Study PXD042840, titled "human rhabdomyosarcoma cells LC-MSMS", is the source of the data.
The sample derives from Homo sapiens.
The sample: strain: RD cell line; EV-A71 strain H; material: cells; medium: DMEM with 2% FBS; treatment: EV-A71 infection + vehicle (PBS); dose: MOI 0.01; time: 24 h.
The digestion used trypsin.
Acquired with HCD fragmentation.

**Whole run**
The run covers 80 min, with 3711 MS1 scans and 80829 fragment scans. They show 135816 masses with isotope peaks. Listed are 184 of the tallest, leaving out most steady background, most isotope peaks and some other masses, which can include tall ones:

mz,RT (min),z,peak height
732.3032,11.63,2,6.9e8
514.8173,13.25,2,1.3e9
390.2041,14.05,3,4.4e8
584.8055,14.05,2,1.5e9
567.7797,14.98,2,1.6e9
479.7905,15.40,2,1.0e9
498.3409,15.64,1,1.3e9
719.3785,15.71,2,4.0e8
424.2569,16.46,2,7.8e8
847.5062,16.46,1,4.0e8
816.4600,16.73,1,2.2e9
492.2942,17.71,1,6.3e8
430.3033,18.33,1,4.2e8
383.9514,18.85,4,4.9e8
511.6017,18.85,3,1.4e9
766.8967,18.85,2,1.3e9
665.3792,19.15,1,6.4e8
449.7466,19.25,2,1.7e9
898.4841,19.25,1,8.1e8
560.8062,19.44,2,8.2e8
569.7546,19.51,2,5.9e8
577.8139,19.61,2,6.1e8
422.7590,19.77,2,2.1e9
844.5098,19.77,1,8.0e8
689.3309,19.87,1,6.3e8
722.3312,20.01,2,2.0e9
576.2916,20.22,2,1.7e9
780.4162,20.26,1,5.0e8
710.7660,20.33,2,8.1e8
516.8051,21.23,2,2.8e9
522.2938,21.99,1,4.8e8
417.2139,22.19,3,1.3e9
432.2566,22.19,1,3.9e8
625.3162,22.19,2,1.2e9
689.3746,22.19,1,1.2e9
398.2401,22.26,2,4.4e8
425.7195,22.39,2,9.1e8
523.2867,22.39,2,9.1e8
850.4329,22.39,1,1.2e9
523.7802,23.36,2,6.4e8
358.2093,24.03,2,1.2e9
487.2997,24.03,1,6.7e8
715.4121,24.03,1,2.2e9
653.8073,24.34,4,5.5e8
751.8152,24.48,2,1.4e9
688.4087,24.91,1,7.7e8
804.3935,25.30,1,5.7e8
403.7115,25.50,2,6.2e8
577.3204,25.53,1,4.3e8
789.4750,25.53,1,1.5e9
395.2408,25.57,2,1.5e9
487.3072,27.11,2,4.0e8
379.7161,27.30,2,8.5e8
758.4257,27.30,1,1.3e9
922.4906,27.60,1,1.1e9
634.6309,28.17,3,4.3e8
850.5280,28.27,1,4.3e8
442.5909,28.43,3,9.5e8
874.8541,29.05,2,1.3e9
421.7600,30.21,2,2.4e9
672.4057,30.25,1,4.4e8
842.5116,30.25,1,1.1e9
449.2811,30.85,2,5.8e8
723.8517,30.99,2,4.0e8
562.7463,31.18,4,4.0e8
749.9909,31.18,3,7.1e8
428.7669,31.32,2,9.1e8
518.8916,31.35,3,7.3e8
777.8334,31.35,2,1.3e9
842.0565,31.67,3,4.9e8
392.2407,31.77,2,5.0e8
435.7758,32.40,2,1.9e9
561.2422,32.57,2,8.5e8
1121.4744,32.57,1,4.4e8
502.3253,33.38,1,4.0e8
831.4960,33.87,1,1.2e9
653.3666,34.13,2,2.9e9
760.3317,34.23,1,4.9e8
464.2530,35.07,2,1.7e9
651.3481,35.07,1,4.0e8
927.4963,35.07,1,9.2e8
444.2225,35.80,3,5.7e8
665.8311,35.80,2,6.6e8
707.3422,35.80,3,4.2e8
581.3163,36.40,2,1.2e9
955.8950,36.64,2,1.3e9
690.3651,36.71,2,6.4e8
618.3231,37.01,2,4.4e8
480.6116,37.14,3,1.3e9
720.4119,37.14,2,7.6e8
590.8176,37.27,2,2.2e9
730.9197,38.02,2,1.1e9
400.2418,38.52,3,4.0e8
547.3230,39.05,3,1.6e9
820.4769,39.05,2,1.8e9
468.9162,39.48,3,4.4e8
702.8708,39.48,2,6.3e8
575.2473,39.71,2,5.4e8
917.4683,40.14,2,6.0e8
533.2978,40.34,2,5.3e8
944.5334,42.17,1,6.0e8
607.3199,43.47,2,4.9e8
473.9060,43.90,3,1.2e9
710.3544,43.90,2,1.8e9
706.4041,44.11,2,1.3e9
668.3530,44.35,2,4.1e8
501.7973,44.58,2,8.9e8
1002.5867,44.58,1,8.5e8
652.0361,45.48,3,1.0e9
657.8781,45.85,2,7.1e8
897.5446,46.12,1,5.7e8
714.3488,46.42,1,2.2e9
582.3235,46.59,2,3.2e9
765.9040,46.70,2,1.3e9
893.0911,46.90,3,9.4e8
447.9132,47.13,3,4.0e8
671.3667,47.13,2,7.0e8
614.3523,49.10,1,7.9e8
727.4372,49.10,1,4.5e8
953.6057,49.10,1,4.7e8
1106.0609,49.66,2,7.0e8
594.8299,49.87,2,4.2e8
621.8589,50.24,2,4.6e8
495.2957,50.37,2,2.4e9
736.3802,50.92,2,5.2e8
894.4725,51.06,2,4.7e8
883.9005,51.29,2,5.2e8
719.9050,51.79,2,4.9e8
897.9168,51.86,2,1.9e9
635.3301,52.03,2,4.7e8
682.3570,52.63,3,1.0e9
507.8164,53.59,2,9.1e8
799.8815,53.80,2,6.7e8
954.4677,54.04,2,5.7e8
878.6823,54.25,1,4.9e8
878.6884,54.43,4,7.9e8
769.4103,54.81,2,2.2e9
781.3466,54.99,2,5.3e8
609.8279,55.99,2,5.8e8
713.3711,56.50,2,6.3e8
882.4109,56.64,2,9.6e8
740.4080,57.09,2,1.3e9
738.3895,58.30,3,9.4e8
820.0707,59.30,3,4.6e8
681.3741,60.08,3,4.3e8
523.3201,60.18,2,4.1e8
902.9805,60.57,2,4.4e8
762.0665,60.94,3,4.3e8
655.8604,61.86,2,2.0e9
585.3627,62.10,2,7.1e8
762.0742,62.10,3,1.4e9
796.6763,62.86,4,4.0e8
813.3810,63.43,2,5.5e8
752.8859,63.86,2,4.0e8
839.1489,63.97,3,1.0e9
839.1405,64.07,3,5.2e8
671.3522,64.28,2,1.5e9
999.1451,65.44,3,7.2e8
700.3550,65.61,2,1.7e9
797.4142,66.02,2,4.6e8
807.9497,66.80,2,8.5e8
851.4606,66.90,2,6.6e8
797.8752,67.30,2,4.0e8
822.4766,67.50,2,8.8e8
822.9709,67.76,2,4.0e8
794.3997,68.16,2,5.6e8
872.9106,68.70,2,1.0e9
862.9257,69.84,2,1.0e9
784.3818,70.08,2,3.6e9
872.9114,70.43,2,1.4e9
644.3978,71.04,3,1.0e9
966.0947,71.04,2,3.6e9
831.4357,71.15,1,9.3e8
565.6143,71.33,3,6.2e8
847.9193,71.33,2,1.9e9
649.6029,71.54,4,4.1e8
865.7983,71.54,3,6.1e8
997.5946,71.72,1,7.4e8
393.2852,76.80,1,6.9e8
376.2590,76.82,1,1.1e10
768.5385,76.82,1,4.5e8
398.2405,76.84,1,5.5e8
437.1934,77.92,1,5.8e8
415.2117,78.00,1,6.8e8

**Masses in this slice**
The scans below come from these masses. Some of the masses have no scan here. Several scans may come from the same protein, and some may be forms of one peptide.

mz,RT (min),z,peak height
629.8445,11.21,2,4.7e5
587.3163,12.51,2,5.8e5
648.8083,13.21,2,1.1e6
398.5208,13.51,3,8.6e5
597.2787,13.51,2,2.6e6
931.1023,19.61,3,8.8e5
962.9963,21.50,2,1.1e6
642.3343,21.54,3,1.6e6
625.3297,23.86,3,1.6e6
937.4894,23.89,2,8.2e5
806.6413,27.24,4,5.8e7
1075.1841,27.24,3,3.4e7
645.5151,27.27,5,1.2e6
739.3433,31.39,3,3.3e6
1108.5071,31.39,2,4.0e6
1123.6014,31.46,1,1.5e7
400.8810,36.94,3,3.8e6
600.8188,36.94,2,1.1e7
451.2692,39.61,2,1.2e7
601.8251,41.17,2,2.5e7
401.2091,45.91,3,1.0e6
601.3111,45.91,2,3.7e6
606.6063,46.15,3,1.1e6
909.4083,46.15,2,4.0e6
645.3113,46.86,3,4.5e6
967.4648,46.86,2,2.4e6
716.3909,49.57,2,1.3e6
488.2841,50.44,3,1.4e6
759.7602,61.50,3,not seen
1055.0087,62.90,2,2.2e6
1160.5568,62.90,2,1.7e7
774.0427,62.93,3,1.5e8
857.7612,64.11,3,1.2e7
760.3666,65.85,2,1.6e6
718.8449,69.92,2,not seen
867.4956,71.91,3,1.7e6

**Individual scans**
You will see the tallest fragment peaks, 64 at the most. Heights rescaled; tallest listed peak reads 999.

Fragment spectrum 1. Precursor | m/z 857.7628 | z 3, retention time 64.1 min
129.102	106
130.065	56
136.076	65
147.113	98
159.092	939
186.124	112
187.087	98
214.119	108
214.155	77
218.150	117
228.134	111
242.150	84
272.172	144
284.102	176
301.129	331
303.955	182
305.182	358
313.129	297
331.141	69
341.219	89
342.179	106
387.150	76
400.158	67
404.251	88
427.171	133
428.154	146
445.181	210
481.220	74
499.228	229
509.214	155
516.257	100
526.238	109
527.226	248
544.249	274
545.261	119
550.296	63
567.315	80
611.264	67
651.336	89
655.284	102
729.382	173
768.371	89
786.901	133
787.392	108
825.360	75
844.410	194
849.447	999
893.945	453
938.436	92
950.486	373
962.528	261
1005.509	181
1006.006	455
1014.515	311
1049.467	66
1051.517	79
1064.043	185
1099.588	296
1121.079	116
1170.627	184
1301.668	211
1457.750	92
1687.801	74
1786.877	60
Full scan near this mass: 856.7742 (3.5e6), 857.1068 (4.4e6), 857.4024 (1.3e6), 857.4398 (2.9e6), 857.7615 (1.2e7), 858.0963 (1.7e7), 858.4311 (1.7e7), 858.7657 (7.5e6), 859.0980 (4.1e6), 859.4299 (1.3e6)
Assignment: none found

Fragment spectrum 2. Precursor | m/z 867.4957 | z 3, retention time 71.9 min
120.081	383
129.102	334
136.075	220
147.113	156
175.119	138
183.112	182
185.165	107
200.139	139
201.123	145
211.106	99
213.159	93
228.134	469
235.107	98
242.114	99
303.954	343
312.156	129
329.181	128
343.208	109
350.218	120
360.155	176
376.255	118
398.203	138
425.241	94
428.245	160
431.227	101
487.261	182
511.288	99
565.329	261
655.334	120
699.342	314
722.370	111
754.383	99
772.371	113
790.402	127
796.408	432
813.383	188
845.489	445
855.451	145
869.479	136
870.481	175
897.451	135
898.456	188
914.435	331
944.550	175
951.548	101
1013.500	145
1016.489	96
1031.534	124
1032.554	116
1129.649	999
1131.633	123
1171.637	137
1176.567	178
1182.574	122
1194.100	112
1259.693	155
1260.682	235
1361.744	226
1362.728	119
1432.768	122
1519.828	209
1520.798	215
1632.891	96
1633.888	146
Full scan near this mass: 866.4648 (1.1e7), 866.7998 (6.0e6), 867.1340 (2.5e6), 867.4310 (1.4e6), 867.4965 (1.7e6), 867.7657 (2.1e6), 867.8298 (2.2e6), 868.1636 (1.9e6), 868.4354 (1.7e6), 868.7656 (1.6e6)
Assignment: LNTSIQVVLLSATMPTDVLEVTKK
How sure: 0.90
Runners-up: none
Source protein: Eukaryotic initiation factor 4A-II (EIF4A2, Q14240)
Fragment matches: 147.113 is y1 | 376.255 is y3 | 1129.649 is y10 | 565.329 is y10++ | 1260.682 is y11 | 1361.744 is y12 | 1432.768 is y13 | 1632.891 is y15 | 228.134 is b2 | 329.181 is b3 | 129.102 is y1-H2O | 350.218 is y6-H2O++ | 211.106 is b2-NH3 | 312.156 is b3-NH3 | 398.203 is b4-H2O | 511.288 is b5-H2O | 951.548 is b9-NH3 | 200.139 is a2 | 655.334 is internal PTDVLE | 1633.888 is y15 13C
Likely co-fragmented peptide: FFKPAMPFDLMVYVTNPDGSPAR (3+), giving 175.119 is y1 | 343.208 is y3 | 487.261 is y5 | 699.342 is y7 | 722.370 is b6 | 813.383 is y8 | 914.435 is y9 | 1013.500 is y10 | 1176.567 is y11

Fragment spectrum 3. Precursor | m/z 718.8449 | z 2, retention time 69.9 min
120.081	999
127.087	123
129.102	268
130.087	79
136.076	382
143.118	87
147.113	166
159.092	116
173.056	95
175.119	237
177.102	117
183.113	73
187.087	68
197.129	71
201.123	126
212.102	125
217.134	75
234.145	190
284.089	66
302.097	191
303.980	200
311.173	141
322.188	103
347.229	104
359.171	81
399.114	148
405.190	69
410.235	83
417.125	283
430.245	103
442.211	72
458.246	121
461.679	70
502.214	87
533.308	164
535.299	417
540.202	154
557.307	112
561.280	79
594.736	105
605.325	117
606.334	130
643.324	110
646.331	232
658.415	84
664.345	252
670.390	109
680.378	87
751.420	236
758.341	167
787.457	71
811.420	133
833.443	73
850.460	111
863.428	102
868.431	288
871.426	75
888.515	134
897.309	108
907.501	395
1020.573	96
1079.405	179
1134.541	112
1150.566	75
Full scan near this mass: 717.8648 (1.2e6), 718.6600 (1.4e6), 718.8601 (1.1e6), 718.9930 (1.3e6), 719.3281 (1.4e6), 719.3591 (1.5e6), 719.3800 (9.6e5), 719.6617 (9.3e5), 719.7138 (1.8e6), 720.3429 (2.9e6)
Assignment: DADDLGKWIM[+15.9949]EK
How sure: 0.90
Runners-up: none
Source protein: Spectrin alpha chain, erythrocytic 1 (SPTA1, P02549)
Fragment matches: 147.113 is y1 | 850.460 is y6 | 1020.573 is y8 | 302.097 is b3 | 417.125 is b4 | 129.102 is y1-H2O | 130.087 is y1-NH3 | 284.089 is b3-H2O | 399.114 is b4-H2O | 159.092 is imm(W)

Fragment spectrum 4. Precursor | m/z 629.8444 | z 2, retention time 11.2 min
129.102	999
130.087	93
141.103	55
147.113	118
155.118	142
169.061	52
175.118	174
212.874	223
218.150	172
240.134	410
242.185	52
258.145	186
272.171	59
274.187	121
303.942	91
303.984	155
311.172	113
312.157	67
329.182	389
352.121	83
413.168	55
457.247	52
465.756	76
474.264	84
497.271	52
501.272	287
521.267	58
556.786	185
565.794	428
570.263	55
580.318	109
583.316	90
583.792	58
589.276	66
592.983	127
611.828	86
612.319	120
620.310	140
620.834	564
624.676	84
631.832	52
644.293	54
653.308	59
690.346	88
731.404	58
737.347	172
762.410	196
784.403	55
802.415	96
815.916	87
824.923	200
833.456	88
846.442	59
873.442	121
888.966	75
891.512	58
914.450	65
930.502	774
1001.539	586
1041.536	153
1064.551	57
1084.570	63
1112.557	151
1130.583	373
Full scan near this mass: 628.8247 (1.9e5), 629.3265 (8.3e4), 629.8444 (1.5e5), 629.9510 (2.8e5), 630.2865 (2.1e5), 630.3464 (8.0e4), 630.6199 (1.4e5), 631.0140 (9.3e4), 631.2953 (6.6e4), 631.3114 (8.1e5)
Assignment: KEAPAPPKAEAK + a sodium ion in place of a proton (+21.982 Da) (site open)
How sure: 0.90
Runners-up: none
Source protein: Large ribosomal subunit protein uL23 (RPL23A, P62750)
Fragment matches: 147.113 is y1 | 218.150 is y2 | 762.410 is y7 | 833.456 is y8 | 930.502 is y9 | 465.756 is y9++ | 1001.539 is y10 | 501.272 is y10++ | 1130.583 is y11 | 565.794 is y11++ | 258.145 is b2 | 329.182 is b3 | 497.271 is b5 | 1041.536 is b10 | 521.267 is b10++ | 556.786 is b11++ | 129.102 is y1-H2O | 130.087 is y1-NH3 | 457.247 is y9-NH3++ | 240.134 is b2-H2O | 311.172 is b3-H2O | 312.157 is b3-NH3 | 620.834 is p-H2O++

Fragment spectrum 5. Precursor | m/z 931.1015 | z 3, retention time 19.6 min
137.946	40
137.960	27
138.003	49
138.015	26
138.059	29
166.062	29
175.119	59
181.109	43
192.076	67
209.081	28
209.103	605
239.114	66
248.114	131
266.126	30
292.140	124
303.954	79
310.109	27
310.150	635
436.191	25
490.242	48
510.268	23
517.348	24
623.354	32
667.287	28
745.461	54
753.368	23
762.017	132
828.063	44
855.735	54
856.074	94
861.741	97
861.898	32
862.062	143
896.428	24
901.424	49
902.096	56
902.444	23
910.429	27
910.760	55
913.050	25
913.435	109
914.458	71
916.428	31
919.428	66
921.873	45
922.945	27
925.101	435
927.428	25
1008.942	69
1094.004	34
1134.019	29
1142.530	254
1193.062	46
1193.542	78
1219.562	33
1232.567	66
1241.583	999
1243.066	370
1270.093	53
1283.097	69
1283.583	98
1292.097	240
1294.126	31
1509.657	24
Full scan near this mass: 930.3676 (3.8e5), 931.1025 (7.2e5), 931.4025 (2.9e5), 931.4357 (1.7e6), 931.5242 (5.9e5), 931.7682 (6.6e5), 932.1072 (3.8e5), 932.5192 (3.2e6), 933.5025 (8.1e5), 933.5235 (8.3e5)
Assignment: AHTPTPGIYMGRPTHSGGGGGGGGGGGGGGGGR
How sure: 0.90
Runners-up: none
Source protein: Transformer-2 protein homolog alpha (TRA2A, Q13595)
Fragment matches: 175.119 is y1 | 1509.657 is y21 | 861.898 is y23++ | 927.428 is y24++ | 1008.942 is y25++ | 1094.004 is y27++ | 1142.530 is y28++ | 1193.062 is y29++ | 1241.583 is y30++ | 1292.097 is y31++ | 861.741 is y31+++ | 209.103 is b2 | 310.150 is b3 | 1134.019 is y28-NH3++ | 1232.567 is y30-H2O++ | 1283.097 is y31-H2O++ | 1283.583 is y31-NH3++ | 292.140 is b3-H2O | 490.242 is b5-H2O | 901.424 is b18-NH3++ | 1243.066 is b30-H2O++ | 181.109 is a2 | 925.101 is p-H2O+++ | 239.114 is internal HT

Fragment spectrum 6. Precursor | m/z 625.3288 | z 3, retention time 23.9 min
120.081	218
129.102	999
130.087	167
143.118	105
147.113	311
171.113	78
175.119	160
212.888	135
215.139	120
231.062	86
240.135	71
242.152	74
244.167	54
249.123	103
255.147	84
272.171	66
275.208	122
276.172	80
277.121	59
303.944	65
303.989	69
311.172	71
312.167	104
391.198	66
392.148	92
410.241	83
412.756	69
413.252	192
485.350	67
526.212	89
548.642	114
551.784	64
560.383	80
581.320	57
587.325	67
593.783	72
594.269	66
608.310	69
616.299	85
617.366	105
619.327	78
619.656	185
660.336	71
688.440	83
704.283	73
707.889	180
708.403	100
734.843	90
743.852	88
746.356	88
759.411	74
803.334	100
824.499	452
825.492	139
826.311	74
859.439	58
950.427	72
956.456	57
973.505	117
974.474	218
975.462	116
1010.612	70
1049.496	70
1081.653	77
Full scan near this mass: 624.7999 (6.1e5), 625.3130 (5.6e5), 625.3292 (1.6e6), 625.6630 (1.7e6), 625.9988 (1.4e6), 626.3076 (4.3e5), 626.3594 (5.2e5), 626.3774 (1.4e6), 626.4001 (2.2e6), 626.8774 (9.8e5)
Assignment: N[+0.9840]DTKEDVFVHQTAIKK
How sure: 0.98
Runners-up: none
Source protein: Y-box-binding protein 1 (YBX1, P67809) (or a close relative)
Fragment matches: 147.113 is y1 | 275.208 is y2 | 560.383 is y5 | 688.440 is y6 | 825.492 is y7 | 413.252 is y7++ | 707.889 is y12++ | 548.642 is y14+++ | 231.062 is b2 | 704.283 is b6 | 803.334 is b7 | 950.427 is b8 | 1049.496 is b9 | 593.783 is b10++ | 743.852 is b13++ | 129.102 is y1-H2O | 130.087 is y1-NH3 | 734.843 is b13-H2O++ | 619.327 is p-H2O+++ | 619.656 is p-NH3+++ | 120.081 is imm(F)

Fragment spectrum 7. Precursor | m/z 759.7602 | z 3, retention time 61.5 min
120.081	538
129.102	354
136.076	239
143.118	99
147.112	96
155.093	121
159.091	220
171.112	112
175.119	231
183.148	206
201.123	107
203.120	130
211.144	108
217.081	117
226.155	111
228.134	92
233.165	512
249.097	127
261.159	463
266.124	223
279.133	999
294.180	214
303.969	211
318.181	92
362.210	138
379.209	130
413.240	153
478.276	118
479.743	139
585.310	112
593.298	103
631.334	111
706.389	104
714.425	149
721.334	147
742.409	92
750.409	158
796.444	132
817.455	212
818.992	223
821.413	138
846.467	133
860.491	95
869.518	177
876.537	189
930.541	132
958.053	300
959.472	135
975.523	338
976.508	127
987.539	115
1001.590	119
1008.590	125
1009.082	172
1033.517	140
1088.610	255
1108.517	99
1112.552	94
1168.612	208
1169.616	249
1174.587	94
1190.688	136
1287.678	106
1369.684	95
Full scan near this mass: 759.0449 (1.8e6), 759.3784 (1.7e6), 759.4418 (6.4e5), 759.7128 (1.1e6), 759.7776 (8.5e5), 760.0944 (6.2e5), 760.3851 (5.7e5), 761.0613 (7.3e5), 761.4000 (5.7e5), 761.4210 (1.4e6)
Assignment: AGVSNIVAVHAAVTGLSVEEVVR
How sure: 0.90
Runners-up: none
Source protein: Tryptophan--tRNA ligase, mitochondrial (WARS2, Q9UGM6)
Fragment matches: 175.119 is y1 | 631.334 is y5 | 817.455 is y7 | 930.541 is y8 | 987.539 is y9 | 1088.610 is y10 | 228.134 is b3

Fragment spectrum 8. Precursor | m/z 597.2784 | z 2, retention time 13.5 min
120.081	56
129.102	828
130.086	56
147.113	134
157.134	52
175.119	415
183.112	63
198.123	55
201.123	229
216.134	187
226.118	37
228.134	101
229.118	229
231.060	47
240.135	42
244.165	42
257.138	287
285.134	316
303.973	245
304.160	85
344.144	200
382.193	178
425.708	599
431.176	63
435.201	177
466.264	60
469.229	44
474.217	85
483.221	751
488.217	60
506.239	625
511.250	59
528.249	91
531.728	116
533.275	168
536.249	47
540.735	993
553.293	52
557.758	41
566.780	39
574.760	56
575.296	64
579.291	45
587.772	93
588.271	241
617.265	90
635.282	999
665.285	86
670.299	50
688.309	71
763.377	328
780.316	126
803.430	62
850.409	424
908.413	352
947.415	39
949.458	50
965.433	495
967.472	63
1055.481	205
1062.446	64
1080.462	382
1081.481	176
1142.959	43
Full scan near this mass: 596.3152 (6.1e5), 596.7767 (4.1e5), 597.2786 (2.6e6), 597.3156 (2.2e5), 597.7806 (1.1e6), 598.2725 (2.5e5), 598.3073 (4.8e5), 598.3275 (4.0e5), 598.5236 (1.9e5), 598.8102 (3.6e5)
Assignment: IDDSKEAMER
How sure: 0.99
Runners-up: none
Source protein: Transformer-2 protein homolog alpha (TRA2A, Q13595)
Fragment matches: 175.119 is y1 | 304.160 is y2 | 435.201 is y3 | 506.239 is y4 | 635.282 is y5 | 763.377 is y6 | 382.193 is y6++ | 850.409 is y7 | 425.708 is y7++ | 965.433 is y8 | 483.221 is y8++ | 1080.462 is y9 | 540.735 is y9++ | 229.118 is b2 | 344.144 is b3 | 431.176 is b4 | 688.309 is b6 | 617.265 is y5-H2O | 474.217 is y8-H2O++ | 1062.446 is y9-H2O | 531.728 is y9-H2O++ | 670.299 is b6-H2O | 201.123 is a2 | 588.271 is p-H2O++ | 198.123 is internal SK-H2O | 216.134 is internal SK | 231.060 is internal DD

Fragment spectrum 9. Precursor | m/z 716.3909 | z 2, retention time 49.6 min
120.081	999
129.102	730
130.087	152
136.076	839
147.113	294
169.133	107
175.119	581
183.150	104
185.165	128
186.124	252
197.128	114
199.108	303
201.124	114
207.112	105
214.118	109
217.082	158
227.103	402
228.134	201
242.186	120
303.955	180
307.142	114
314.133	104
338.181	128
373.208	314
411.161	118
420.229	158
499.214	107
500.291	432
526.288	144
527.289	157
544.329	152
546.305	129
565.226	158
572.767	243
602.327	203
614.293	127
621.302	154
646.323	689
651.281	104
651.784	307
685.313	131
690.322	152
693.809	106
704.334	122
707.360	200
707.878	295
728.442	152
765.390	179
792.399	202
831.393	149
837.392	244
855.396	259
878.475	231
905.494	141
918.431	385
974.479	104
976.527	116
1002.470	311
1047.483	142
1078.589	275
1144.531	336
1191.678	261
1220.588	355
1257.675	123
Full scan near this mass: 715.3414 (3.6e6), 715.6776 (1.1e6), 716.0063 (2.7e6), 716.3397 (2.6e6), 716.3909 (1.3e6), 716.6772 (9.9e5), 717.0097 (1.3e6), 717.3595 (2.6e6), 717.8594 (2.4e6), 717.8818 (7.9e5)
Assignment: FGIDRDAIAQAVR
How sure: 0.35
Runners-up: none
Source protein: Transketolase (TKT, P29401), if the peptide is right
Fragment matches: 175.119 is y1 | 544.329 is y5 | 728.442 is y7 | 500.291 is y9++ | 704.334 is b6 | 1257.675 is b12 | 527.289 is y5-NH3 | 707.878 is p-NH3++ | 120.081 is imm(F)

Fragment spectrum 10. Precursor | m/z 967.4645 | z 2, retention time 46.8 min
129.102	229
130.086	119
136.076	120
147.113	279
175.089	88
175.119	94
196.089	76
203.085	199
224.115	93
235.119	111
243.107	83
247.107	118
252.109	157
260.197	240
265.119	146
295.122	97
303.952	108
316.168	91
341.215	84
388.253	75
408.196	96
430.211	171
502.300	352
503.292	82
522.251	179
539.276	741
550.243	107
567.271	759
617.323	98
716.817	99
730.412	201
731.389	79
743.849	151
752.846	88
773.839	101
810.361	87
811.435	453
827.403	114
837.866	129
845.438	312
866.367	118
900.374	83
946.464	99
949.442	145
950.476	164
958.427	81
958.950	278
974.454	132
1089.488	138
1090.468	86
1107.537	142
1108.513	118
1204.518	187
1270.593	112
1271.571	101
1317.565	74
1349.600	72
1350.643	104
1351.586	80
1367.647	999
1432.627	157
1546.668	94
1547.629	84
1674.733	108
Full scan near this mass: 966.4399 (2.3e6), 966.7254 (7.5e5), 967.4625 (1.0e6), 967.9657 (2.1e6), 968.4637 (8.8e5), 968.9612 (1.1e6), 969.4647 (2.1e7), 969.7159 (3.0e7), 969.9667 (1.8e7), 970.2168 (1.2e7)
Assignment: MALNHPYFN[+0.9840]DLDNQIK
How sure: 0.99
Runners-up: none
Source protein: Cyclin-dependent kinase 1 (CDK1, P06493)
Fragment matches: 147.113 is y1 | 260.197 is y2 | 388.253 is y3 | 502.300 is y4 | 617.323 is y5 | 730.412 is y6 | 845.438 is y7 | 1107.537 is y9 | 1270.593 is y10 | 1367.647 is y11 | 752.846 is y12++ | 203.085 is b2 | 316.168 is b3 | 430.211 is b4 | 567.271 is b5 | 827.403 is b7 | 974.454 is b8 | 1089.488 is b9 | 1204.518 is b10 | 1432.627 is b12 | 716.817 is b12++ | 1546.668 is b13 | 773.839 is b13++ | 1674.733 is b14 | 837.866 is b14++ | 129.102 is y1-H2O | 130.086 is y1-NH3 | 1350.643 is y11-NH3 | 743.849 is y12-H2O++ | 550.243 is b5-NH3 | 810.361 is b7-NH3 | 175.089 is a2 | 539.276 is a5 | 946.464 is a8 | 958.950 is p-NH3++ | 224.115 is internal NH-CO | 235.119 is internal HP | 243.107 is internal NQ | 252.109 is internal NH | 136.076 is imm(Y)

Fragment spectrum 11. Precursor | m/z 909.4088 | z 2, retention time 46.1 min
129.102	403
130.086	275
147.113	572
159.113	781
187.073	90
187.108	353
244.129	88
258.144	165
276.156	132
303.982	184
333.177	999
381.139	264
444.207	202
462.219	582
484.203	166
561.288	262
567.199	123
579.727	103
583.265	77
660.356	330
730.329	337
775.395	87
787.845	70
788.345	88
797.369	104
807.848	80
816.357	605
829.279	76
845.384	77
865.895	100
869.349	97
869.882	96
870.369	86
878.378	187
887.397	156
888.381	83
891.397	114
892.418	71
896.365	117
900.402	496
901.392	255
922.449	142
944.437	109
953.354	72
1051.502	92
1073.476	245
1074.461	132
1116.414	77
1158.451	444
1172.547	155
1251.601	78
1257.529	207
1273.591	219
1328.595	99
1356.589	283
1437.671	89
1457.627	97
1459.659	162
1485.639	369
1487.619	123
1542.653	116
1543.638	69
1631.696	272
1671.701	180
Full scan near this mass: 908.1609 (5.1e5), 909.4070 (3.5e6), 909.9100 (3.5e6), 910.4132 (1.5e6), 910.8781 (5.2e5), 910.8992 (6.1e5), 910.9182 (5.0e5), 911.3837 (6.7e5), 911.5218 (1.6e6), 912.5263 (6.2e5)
Assignment: SVGDGETVEFDVVEGEK plus a sodium ion in place of a proton (+21.982 Da), site not determined
How sure: 0.90
Runners-up: none
Source protein: Y-box-binding protein 1 (YBX1, P67809) (or a close relative)
Fragment matches: 147.113 is y1 | 276.156 is y2 | 333.177 is y3 | 462.219 is y4 | 561.288 is y5 | 660.356 is y6 | 775.395 is y7 | 922.449 is y8 | 1051.502 is y9 | 1251.601 is y11 | 1459.659 is y13 | 730.329 is y13++ | 787.845 is y14++ | 1631.696 is y15 | 816.357 is y15++ | 865.895 is y16++ | 187.108 is b2 | 244.129 is b3 | 567.199 is b6 | 896.365 is b9 | 1158.451 is b11 | 1257.529 is b12 | 1356.589 is b13 | 1485.639 is b14 | 1542.653 is b15 | 1671.701 is b16 | 129.102 is y1-H2O | 130.086 is y1-NH3 | 258.144 is y2-H2O | 444.207 is y4-H2O | 807.848 is y15-NH3++ | 159.113 is a2 | 1328.595 is a13 | 900.402 is p-H2O++ | 187.073 is internal EG | 788.345 is y14++ 13C

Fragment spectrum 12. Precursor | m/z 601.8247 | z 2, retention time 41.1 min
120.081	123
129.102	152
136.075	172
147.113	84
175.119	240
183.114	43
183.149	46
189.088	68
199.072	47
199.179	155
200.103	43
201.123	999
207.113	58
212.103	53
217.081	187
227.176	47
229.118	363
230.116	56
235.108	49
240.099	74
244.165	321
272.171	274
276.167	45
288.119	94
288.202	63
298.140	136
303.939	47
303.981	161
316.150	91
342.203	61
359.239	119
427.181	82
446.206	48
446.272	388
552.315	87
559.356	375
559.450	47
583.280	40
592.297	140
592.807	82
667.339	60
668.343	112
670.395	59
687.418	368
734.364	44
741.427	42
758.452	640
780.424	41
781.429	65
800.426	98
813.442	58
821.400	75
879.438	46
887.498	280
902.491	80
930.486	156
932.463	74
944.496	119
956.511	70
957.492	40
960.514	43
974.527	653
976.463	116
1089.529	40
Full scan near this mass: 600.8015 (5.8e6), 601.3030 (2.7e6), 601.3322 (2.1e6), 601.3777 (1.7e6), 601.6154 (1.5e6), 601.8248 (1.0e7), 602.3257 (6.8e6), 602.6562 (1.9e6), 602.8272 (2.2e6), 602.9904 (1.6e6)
Assignment: DVTEAIQWIK
How sure: 0.95
Runners-up: none
Source protein: Spectrin alpha chain, erythrocytic 1 (SPTA1, P02549)
Fragment matches: 147.113 is y1 | 446.272 is y3 | 687.418 is y5 | 758.452 is y6 | 887.498 is y7 | 316.150 is b3 | 129.102 is y1-H2O | 670.395 is y5-NH3 | 741.427 is y6-NH3 | 298.140 is b3-H2O | 427.181 is b4-H2O

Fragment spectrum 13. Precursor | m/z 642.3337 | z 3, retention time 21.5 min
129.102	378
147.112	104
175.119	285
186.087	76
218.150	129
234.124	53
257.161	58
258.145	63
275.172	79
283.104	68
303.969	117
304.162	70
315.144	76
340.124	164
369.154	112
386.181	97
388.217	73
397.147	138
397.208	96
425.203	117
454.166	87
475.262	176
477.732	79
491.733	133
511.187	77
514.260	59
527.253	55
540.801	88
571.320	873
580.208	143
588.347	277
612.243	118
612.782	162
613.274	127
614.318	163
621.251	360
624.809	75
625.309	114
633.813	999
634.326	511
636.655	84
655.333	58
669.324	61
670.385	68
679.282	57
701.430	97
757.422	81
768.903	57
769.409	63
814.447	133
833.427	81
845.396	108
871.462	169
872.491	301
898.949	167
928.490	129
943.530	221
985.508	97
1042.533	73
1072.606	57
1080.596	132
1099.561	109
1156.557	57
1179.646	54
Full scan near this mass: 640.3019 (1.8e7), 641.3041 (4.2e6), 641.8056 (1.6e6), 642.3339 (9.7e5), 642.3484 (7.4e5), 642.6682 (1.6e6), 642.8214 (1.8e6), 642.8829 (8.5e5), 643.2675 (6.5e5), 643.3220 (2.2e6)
Assignment: KMEGHYVHAGNIIATQR
How sure: 0.99
Runners-up: none
Source protein: Large ribosomal subunit protein bL27m (MRPL27, Q9P0M9)
Fragment matches: 175.119 is y1 | 475.262 is y4 | 588.347 is y5 | 701.430 is y6 | 872.491 is y8 | 943.530 is y9 | 1080.596 is y10 | 540.801 is y10++ | 1179.646 is y11 | 768.903 is y14++ | 833.427 is y15++ | 898.949 is y16++ | 845.396 is b7 | 491.733 is b8++ | 527.253 is b9++ | 612.782 is b11++ | 669.324 is b12++ | 571.320 is y5-NH3 | 186.087 is b3-H2O++ | 636.655 is p-NH3+++ | 769.409 is y14++ 13C
Likely co-fragmented peptide: QGGGGGGGSVPGIER (2+), giving 304.162 is y2 | 670.385 is y6 | 757.422 is y7 | 814.447 is y8 | 871.462 is y9 | 928.490 is y10 | 985.508 is y11 | 1042.533 is y12

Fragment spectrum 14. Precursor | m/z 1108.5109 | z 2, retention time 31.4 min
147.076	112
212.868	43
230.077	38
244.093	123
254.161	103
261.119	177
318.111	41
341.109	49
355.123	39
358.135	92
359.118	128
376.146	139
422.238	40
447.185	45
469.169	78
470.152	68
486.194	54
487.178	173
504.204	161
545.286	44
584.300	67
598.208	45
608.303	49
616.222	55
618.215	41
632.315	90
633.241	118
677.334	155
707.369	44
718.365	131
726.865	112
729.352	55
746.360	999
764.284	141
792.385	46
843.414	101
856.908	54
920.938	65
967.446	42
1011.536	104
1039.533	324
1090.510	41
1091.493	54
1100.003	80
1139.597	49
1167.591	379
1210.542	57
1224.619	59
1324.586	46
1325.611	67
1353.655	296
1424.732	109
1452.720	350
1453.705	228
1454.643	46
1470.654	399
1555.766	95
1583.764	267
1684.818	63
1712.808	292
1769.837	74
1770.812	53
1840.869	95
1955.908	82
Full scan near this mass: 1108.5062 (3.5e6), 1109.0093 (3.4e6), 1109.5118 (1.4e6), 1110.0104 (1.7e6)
Assignment: RPQYSNPPVQGEVMEGADNQ
How sure: 0.99
Runners-up: none
Source protein: Y-box-binding protein 1 (YBX1, P67809)
Fragment matches: 147.076 is y1 | 261.119 is y2 | 376.146 is y3 | 447.185 is y4 | 504.204 is y5 | 633.241 is y6 | 764.284 is y7 | 1470.654 is y14 | 254.161 is b2 | 545.286 is b4 | 632.315 is b5 | 746.360 is b6 | 843.414 is b7 | 1039.533 is b9 | 1167.591 is b10 | 584.300 is b10++ | 1224.619 is b11 | 1353.655 is b12 | 677.334 is b12++ | 1452.720 is b13 | 726.865 is b13++ | 1583.764 is b14 | 792.385 is b14++ | 1712.808 is b15 | 856.908 is b15++ | 1769.837 is b16 | 1840.869 is b17 | 920.938 is b17++ | 1955.908 is b18 | 244.093 is y2-NH3 | 358.135 is y3-H2O | 359.118 is y3-NH3 | 486.194 is y5-H2O | 487.178 is y5-NH3 | 616.222 is y6-NH3 | 718.365 is a6 | 1011.536 is a9 | 1139.597 is a10 | 1424.732 is a13 | 1555.766 is a14 | 1684.818 is a15 | 1100.003 is p-NH3++ | 230.077 is internal DN | 318.111 is internal MEG | 422.238 is internal PPVQ | 608.303 is internal PPVQGE

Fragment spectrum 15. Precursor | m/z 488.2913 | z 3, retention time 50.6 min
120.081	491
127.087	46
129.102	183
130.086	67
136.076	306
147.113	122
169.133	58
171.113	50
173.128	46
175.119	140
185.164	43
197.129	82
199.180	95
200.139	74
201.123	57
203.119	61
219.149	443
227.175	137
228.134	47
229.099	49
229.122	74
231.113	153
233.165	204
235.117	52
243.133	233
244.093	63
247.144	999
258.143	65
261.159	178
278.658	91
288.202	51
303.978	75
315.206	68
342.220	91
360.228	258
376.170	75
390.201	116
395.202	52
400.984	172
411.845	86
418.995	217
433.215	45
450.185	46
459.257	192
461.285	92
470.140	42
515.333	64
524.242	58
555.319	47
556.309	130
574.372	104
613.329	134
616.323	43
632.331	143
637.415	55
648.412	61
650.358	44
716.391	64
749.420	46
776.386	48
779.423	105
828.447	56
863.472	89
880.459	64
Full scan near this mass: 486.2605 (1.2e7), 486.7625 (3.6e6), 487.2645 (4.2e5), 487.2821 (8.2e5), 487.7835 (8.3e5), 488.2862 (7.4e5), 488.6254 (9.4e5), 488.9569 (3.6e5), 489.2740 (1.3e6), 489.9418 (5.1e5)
Assignment: LPHLLLYGPPGTGK
How sure: 0.90
Runners-up: none
Source protein: Replication factor C subunit 5 (RFC5, P40937)
Fragment matches: 147.113 is y1 | 459.257 is y5 | 556.309 is y6 | 278.658 is y6++ | 613.329 is y7 | 776.386 is y8 | 461.285 is b4 | 574.372 is b5 | 129.102 is y1-H2O | 130.086 is y1-NH3 | 136.076 is imm(Y)

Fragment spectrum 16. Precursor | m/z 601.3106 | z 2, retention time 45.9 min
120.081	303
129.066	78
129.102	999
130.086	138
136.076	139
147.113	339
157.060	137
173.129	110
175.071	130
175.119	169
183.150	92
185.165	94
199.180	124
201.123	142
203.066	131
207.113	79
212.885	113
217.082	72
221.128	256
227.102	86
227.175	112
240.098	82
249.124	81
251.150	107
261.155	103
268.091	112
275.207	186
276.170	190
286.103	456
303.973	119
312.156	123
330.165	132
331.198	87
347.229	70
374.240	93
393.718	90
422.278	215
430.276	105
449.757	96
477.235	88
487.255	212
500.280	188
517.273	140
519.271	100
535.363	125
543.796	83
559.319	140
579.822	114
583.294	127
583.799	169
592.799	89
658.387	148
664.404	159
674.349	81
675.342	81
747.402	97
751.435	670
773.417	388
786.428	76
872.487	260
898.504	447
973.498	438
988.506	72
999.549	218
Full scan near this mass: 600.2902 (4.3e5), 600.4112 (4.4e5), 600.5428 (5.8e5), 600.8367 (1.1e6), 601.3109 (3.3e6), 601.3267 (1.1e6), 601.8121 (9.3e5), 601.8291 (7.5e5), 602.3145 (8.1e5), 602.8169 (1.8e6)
Assignment: N[+0.9840]STFSEIFKK
How sure: 0.99
Runners-up: none
Source protein: Transketolase (TKT, P29401)
Fragment matches: 147.113 is y1 | 275.207 is y2 | 422.278 is y3 | 535.363 is y4 | 664.404 is y5 | 751.435 is y6 | 898.504 is y7 | 449.757 is y7++ | 999.549 is y8 | 500.280 is y8++ | 543.796 is y9++ | 203.066 is b2 | 129.102 is y1-H2O | 130.086 is y1-NH3 | 286.103 is b3-H2O | 175.071 is a2 | 592.799 is p-NH3++ | 312.156 is internal SEI-H2O | 330.165 is internal SEI | 477.235 is internal FSEI | 120.081 is imm(F)

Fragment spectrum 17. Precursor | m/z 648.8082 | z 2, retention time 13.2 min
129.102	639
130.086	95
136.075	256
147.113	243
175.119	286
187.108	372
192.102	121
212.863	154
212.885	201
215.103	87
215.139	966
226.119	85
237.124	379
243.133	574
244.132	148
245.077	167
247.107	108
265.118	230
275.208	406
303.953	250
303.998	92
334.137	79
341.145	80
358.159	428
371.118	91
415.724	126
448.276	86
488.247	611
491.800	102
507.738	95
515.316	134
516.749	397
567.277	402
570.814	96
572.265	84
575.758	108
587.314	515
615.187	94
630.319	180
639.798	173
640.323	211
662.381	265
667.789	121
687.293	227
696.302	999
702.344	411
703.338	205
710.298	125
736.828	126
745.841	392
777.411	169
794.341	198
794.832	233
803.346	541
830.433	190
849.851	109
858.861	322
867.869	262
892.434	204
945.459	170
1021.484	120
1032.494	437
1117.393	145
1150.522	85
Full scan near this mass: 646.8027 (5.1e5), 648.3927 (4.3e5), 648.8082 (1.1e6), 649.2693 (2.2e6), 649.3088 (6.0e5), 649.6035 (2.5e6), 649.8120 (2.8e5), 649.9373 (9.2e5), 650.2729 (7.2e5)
Assignment: YTSDKDVPSER
How sure: 0.99
Runners-up: none
Source protein: Pre-mRNA-splicing factor CWC22 homolog (CWC22, Q9HCG8)
Fragment matches: 175.119 is y1 | 488.247 is y4 | 587.314 is y5 | 702.344 is y6 | 830.433 is y7 | 415.724 is y7++ | 945.459 is y8 | 1032.494 is y9 | 516.749 is y9++ | 567.277 is y10++ | 265.118 is b2 | 710.298 is b6 | 507.738 is y9-H2O++ | 247.107 is b2-H2O | 334.137 is b3-H2O | 237.124 is a2 | 639.798 is p-H2O++ | 136.075 is imm(Y)

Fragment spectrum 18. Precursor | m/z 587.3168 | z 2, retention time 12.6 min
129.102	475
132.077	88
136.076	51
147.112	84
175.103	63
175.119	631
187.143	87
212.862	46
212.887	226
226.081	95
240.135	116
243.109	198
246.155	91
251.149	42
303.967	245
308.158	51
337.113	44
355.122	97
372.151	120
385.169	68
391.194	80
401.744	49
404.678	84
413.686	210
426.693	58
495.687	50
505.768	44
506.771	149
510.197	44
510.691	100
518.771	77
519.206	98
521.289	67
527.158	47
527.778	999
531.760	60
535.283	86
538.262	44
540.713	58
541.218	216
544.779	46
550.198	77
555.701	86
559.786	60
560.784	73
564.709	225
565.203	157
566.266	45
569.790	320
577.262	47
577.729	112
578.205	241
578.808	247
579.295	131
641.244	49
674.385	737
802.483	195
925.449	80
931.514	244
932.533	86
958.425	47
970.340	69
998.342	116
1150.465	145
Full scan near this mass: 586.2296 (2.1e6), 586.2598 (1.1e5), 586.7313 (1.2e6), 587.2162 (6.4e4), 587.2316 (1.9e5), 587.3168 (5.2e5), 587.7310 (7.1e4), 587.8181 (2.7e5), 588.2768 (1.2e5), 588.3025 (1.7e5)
Assignment: NQEKPSTLTR
How sure: 0.65
Runners-up: none
Source protein: Ceramide synthase 6 (CERS6, Q6ZMG9), if the peptide is right
Fragment matches: 175.119 is y1 | 674.385 is y6 | 802.483 is y7 | 401.744 is y7++ | 931.514 is y8 | 243.109 is b2 | 372.151 is b3 | 521.289 is y9-H2O++ | 226.081 is b2-NH3 | 355.122 is b3-NH3 | 579.295 is b5-H2O | 578.808 is p-NH3++

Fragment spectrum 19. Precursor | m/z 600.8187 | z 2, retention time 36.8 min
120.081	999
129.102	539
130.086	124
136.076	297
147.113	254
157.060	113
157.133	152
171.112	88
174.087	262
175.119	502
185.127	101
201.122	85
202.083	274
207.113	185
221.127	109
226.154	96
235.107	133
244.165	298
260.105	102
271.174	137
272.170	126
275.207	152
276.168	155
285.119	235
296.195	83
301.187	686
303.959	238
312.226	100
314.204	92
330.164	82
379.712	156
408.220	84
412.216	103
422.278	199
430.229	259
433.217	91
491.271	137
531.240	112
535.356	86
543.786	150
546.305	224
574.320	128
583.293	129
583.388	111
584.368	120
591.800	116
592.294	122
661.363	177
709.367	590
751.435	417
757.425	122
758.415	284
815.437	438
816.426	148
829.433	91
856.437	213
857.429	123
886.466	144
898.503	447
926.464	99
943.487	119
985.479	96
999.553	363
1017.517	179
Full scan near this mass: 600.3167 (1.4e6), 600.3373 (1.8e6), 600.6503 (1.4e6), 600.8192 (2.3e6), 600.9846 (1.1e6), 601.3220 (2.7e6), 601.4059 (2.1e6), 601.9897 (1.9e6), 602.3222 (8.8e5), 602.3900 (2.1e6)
Against scan 16, the neutral mass is about 0.98 Da lighter. The peaks in common include that scan's y1, y2, y3, y4, y6, y7 and y8. Shifted by that mass: that scan's b2 to 202.083.
Assignment: NSTFSEIFKK
How sure: 0.99
Runners-up: none
Source protein: Transketolase (TKT, P29401)
Fragment matches: 147.113 is y1 | 275.207 is y2 | 422.278 is y3 | 535.356 is y4 | 751.435 is y6 | 898.503 is y7 | 999.553 is y8 | 202.083 is b2 | 129.102 is y1-H2O | 130.086 is y1-NH3 | 491.271 is y8-H2O++ | 285.119 is b3-H2O | 174.087 is a2 | 330.164 is internal SEI | 120.081 is imm(F)

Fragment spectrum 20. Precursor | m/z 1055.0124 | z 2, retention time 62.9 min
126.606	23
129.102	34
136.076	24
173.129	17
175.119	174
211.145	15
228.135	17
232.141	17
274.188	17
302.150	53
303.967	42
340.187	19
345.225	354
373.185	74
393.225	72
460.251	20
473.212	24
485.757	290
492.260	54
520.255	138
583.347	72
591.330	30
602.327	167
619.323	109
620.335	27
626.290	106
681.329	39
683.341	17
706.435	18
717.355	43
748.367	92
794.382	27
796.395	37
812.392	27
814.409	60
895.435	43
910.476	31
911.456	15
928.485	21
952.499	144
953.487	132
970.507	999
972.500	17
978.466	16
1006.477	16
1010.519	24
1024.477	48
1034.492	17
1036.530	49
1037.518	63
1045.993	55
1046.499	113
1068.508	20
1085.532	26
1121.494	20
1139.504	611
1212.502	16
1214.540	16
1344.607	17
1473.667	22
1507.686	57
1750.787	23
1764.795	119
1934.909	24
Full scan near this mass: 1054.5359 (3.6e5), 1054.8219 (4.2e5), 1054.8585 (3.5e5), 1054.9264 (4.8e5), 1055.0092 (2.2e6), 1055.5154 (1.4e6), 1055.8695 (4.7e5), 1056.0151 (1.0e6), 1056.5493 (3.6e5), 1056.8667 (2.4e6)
Assignment: PGFAFVEFEDPRDAADAVR
How sure: 0.99
Runners-up: none
Source protein: Serine/arginine-rich splicing factor 3 (SRSF3, P84103)
Fragment matches: 175.119 is y1 | 274.188 is y2 | 345.225 is y3 | 460.251 is y4 | 602.327 is y6 | 717.355 is y7 | 970.507 is y9 | 485.757 is y9++ | 1085.532 is y10 | 681.329 is y12++ | 1006.477 is y18++ | 302.150 is b3 | 373.185 is b4 | 520.255 is b5 | 619.323 is b6 | 748.367 is b7 | 895.435 is b8 | 1024.477 is b9 | 1139.504 is b10 | 1507.686 is b13 | 1764.795 is b16 | 1934.909 is b18 | 952.499 is y9-H2O | 953.487 is y9-NH3 | 1068.508 is y10-NH3 | 1344.607 is y12-NH3 | 1473.667 is y13-NH3 | 1121.494 is b10-H2O | 492.260 is a5 | 591.330 is a6 | 1045.993 is p-H2O++ | 1046.499 is p-NH3++ | 626.290 is internal PRDAAD

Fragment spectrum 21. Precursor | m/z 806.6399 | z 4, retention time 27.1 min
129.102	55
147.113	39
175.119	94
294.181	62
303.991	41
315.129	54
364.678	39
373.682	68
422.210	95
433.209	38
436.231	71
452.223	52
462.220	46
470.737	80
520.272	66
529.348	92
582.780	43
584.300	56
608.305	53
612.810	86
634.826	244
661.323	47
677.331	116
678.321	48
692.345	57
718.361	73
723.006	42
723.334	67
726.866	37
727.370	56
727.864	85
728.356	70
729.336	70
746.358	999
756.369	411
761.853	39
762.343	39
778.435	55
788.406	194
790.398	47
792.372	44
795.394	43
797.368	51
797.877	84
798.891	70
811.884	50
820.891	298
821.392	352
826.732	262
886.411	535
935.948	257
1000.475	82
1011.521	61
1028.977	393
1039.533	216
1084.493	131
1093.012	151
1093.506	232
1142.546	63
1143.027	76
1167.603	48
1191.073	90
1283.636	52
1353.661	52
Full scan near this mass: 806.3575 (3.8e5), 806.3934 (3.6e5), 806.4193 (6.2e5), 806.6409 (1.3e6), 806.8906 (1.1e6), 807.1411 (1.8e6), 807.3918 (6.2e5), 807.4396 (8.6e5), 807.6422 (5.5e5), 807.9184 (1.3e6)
Compared with scan 14, this peptide measures about 1007.52 Da heavier. Shared peaks include scan 14's b6, b9, b10, b10++, b12, b12++ and b13++.
Assignment: RPQYSNPPVQGEVMEGADNQGAGEQGRPVR
How sure: 0.90
Runners-up: none
Source protein: Y-box-binding protein 1 (YBX1, P67809)
Fragment matches: 175.119 is y1 | 634.826 is y12++ | 692.345 is y13++ | 727.864 is y14++ | 756.369 is y15++ | 820.891 is y16++ | 886.411 is y17++ | 935.948 is y18++ | 1000.475 is y19++ | 1028.977 is y20++ | 1093.012 is y21++ | 1142.546 is y22++ | 1191.073 is y23++ | 826.732 is y24+++ | 746.358 is b6 | 373.682 is b6++ | 422.210 is b7++ | 470.737 is b8++ | 1039.533 is b9 | 520.272 is b9++ | 1167.603 is b10 | 584.300 is b10++ | 612.810 is b11++ | 1353.661 is b12 | 677.331 is b12++ | 726.866 is b13++ | 811.884 is y16-H2O++ | 1084.493 is y21-NH3++ | 728.356 is b6-H2O | 729.336 is b6-NH3 | 364.678 is b6-H2O++ | 462.220 is b8-NH3++ | 718.361 is b13-NH3++ | 294.181 is internal PPV | 315.129 is internal QGE | 608.305 is internal PPVQGE | 727.370 is b13++ 13C | 821.392 is y16++ 13C | 1093.506 is y21++ 13C

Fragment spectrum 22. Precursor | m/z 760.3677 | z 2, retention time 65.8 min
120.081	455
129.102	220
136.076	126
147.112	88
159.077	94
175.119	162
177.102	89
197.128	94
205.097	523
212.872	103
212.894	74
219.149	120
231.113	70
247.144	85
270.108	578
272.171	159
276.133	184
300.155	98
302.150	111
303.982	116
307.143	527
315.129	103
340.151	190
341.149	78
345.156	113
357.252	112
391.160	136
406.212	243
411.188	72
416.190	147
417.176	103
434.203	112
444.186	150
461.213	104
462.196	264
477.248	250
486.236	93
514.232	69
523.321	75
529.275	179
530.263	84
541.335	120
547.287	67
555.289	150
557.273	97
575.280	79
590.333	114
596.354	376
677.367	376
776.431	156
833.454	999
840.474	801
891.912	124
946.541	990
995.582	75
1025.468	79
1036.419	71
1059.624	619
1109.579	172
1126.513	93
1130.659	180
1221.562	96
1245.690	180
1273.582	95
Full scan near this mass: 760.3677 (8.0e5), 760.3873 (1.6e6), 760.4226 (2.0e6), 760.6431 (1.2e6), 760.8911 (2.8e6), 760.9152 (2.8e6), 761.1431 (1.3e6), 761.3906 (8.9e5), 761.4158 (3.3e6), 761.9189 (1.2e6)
Assignment: VFFTTEEASWFR
How sure: 0.80
Runners-up: KRDEEEEEASGLK [0.10]
More than one peptide fits the precursor and some of the fragments.
Source protein: Bone morphogenetic protein receptor type-1A (BMPR1A, P36894) (or a close relative), if the peptide is right
Fragment matches (best match): 175.119 is y1 | 1025.468 is y8 | 1126.513 is y9 | 1273.582 is y10 | 247.144 is b2 | 477.248 is b4-H2O | 219.149 is a2 | 120.081 is imm(F)
Likely co-fragmented peptide: FGANAILGVSLAVC[+57.0215]K (2+), giving 147.112 is y1 | 205.097 is b2 | 276.133 is b3 | 307.143 is y2 | 406.212 is y3 | 461.213 is b5 | 590.333 is y5 | 677.367 is y6 | 776.431 is y7 | 833.454 is y8 | 946.541 is y9 | 1059.624 is y10 | 1130.659 is y11

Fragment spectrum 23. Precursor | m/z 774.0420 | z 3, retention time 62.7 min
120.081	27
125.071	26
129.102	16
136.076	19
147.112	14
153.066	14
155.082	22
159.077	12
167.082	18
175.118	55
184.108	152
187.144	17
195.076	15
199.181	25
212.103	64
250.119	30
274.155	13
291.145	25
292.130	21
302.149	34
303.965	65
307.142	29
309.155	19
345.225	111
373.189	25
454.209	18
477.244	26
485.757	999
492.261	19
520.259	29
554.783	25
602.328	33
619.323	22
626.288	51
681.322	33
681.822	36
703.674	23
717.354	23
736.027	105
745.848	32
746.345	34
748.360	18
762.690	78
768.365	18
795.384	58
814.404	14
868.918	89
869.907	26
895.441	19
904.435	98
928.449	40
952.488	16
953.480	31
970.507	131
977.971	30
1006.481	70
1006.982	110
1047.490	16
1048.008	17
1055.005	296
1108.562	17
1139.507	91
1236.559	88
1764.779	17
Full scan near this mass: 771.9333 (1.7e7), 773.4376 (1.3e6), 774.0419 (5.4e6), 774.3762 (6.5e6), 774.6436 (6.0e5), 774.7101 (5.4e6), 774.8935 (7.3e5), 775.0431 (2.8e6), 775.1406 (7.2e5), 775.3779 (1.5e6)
Relative to scan 20, the neutral mass is about 211.09 Da heavier. Shared peaks include scan 20's y1, y3, y6, y7, y9, y9++, y12++ and y18++.
Assignment: NPPGFAFVEFEDPRDAADAVR
How sure: 0.99
Runners-up: none
Source protein: Serine/arginine-rich splicing factor 3 (SRSF3, P84103)
Fragment matches: 175.118 is y1 | 345.225 is y3 | 602.328 is y6 | 717.354 is y7 | 970.507 is y9 | 485.757 is y9++ | 681.322 is y12++ | 745.848 is y13++ | 795.384 is y14++ | 868.918 is y15++ | 904.435 is y16++ | 977.971 is y17++ | 1006.481 is y18++ | 1055.005 is y19++ | 703.674 is y19+++ | 736.027 is y20+++ | 212.103 is b2 | 309.155 is b3 | 952.488 is y9-H2O | 953.480 is y9-NH3 | 477.244 is y9-NH3++ | 195.076 is b2-NH3 | 291.145 is b3-H2O | 292.130 is b3-NH3 | 184.108 is a2 | 768.365 is p-NH3+++ | 155.082 is internal PG | 302.149 is internal PGF | 373.189 is internal PGFA | 520.259 is internal PGFAF | 619.323 is internal PGFAFV | 626.288 is internal PRDAAD | 120.081 is imm(F) | 681.822 is y12++ 13C | 746.345 is y13++ 13C | 1006.982 is y18++ 13C

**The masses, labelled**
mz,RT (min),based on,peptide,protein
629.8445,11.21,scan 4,"KEAPAPPKAEAK, carrying a sodium ion in place of a proton (+21.982 Da) at an undetermined site",RPL23A
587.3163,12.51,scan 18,NQEKPSTLTR (uncertain),"CERS6, if the peptide is right"
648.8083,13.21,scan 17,YTSDKDVPSER,CWC22
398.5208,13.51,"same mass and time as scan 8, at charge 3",IDDSKEAMER,TRA2A
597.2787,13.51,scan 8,IDDSKEAMER,TRA2A
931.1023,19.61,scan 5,AHTPTPGIYMGRPTHSGGGGGGGGGGGGGGGGR,TRA2A
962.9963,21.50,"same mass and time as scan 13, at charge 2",KMEGHYVHAGNIIATQR,MRPL27
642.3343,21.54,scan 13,KMEGHYVHAGNIIATQR,MRPL27
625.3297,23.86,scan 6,N[+0.9840]DTKEDVFVHQTAIKK,YBX1 (or a close relative)
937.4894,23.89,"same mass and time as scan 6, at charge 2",N[+0.9840]DTKEDVFVHQTAIKK,YBX1 (or a close relative)
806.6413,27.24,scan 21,RPQYSNPPVQGEVMEGADNQGAGEQGRPVR,YBX1
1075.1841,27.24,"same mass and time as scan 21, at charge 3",RPQYSNPPVQGEVMEGADNQGAGEQGRPVR,YBX1
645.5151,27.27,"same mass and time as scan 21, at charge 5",RPQYSNPPVQGEVMEGADNQGAGEQGRPVR,YBX1
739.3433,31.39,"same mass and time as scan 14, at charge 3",RPQYSNPPVQGEVMEGADNQ,YBX1
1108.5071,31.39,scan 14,RPQYSNPPVQGEVMEGADNQ,YBX1
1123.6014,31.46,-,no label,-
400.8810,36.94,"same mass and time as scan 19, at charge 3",NSTFSEIFKK,TKT
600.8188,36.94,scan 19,NSTFSEIFKK,TKT
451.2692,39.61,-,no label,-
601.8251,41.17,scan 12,DVTEAIQWIK,SPTA1
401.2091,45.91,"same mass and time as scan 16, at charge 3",N[+0.9840]STFSEIFKK,TKT
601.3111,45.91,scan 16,N[+0.9840]STFSEIFKK,TKT
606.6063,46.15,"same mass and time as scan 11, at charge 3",SVGDGETVEFDVVEGEK with a sodium ion in place of a proton (+21.982 Da) (unlocalised),YBX1 (or a close relative)
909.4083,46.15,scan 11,"SVGDGETVEFDVVEGEK and a sodium ion in place of a proton (+21.982 Da), position not fixed by the fragments",YBX1 (or a close relative)
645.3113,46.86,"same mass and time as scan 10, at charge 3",MALNHPYFN[+0.9840]DLDNQIK,CDK1
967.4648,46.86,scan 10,MALNHPYFN[+0.9840]DLDNQIK,CDK1
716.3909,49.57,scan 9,FGIDRDAIAQAVR (only a guess),"TKT, if the peptide is right"
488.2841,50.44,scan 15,LPHLLLYGPPGTGK,RFC5
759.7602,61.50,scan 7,AGVSNIVAVHAAVTGLSVEEVVR,WARS2
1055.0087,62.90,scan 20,PGFAFVEFEDPRDAADAVR,SRSF3
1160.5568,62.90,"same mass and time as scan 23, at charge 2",NPPGFAFVEFEDPRDAADAVR,SRSF3
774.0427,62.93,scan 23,NPPGFAFVEFEDPRDAADAVR,SRSF3
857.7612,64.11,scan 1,no label,-
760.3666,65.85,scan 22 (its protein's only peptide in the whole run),VFFTTEEASWFR (uncertain),"BMPR1A (or a close relative), if the peptide is right (rests on one peptide)"
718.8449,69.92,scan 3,DADDLGKWIM[+15.9949]EK,SPTA1
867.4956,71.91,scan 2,LNTSIQVVLLSATMPTDVLEVTKK,EIF4A2

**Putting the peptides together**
- Scans 3 and 12: 2 peptides of Spectrin alpha chain, erythrocytic 1 (SPTA1, P02549). These scans cover residues 61-72 and 272-281 of its 2419 residues.
- Scans 5 and 8: 2 peptides of Transformer-2 protein homolog alpha (TRA2A, Q13595). These scans cover residues 170-179 and 200-232 of its 282 residues.
- Scans 6, 11, 14 and 21: 4 peptides of Y-box-binding protein 1 (YBX1, P67809). These scans cover residues 78-93, 102-118 and 205-234 of its 324 residues. 2 of the peptides could also come from a close relative.
- Scans 20 and 23: 2 peptides of Serine/arginine-rich splicing factor 3 (SRSF3, P84103). These scans cover residues 44-64 of its 164 residues.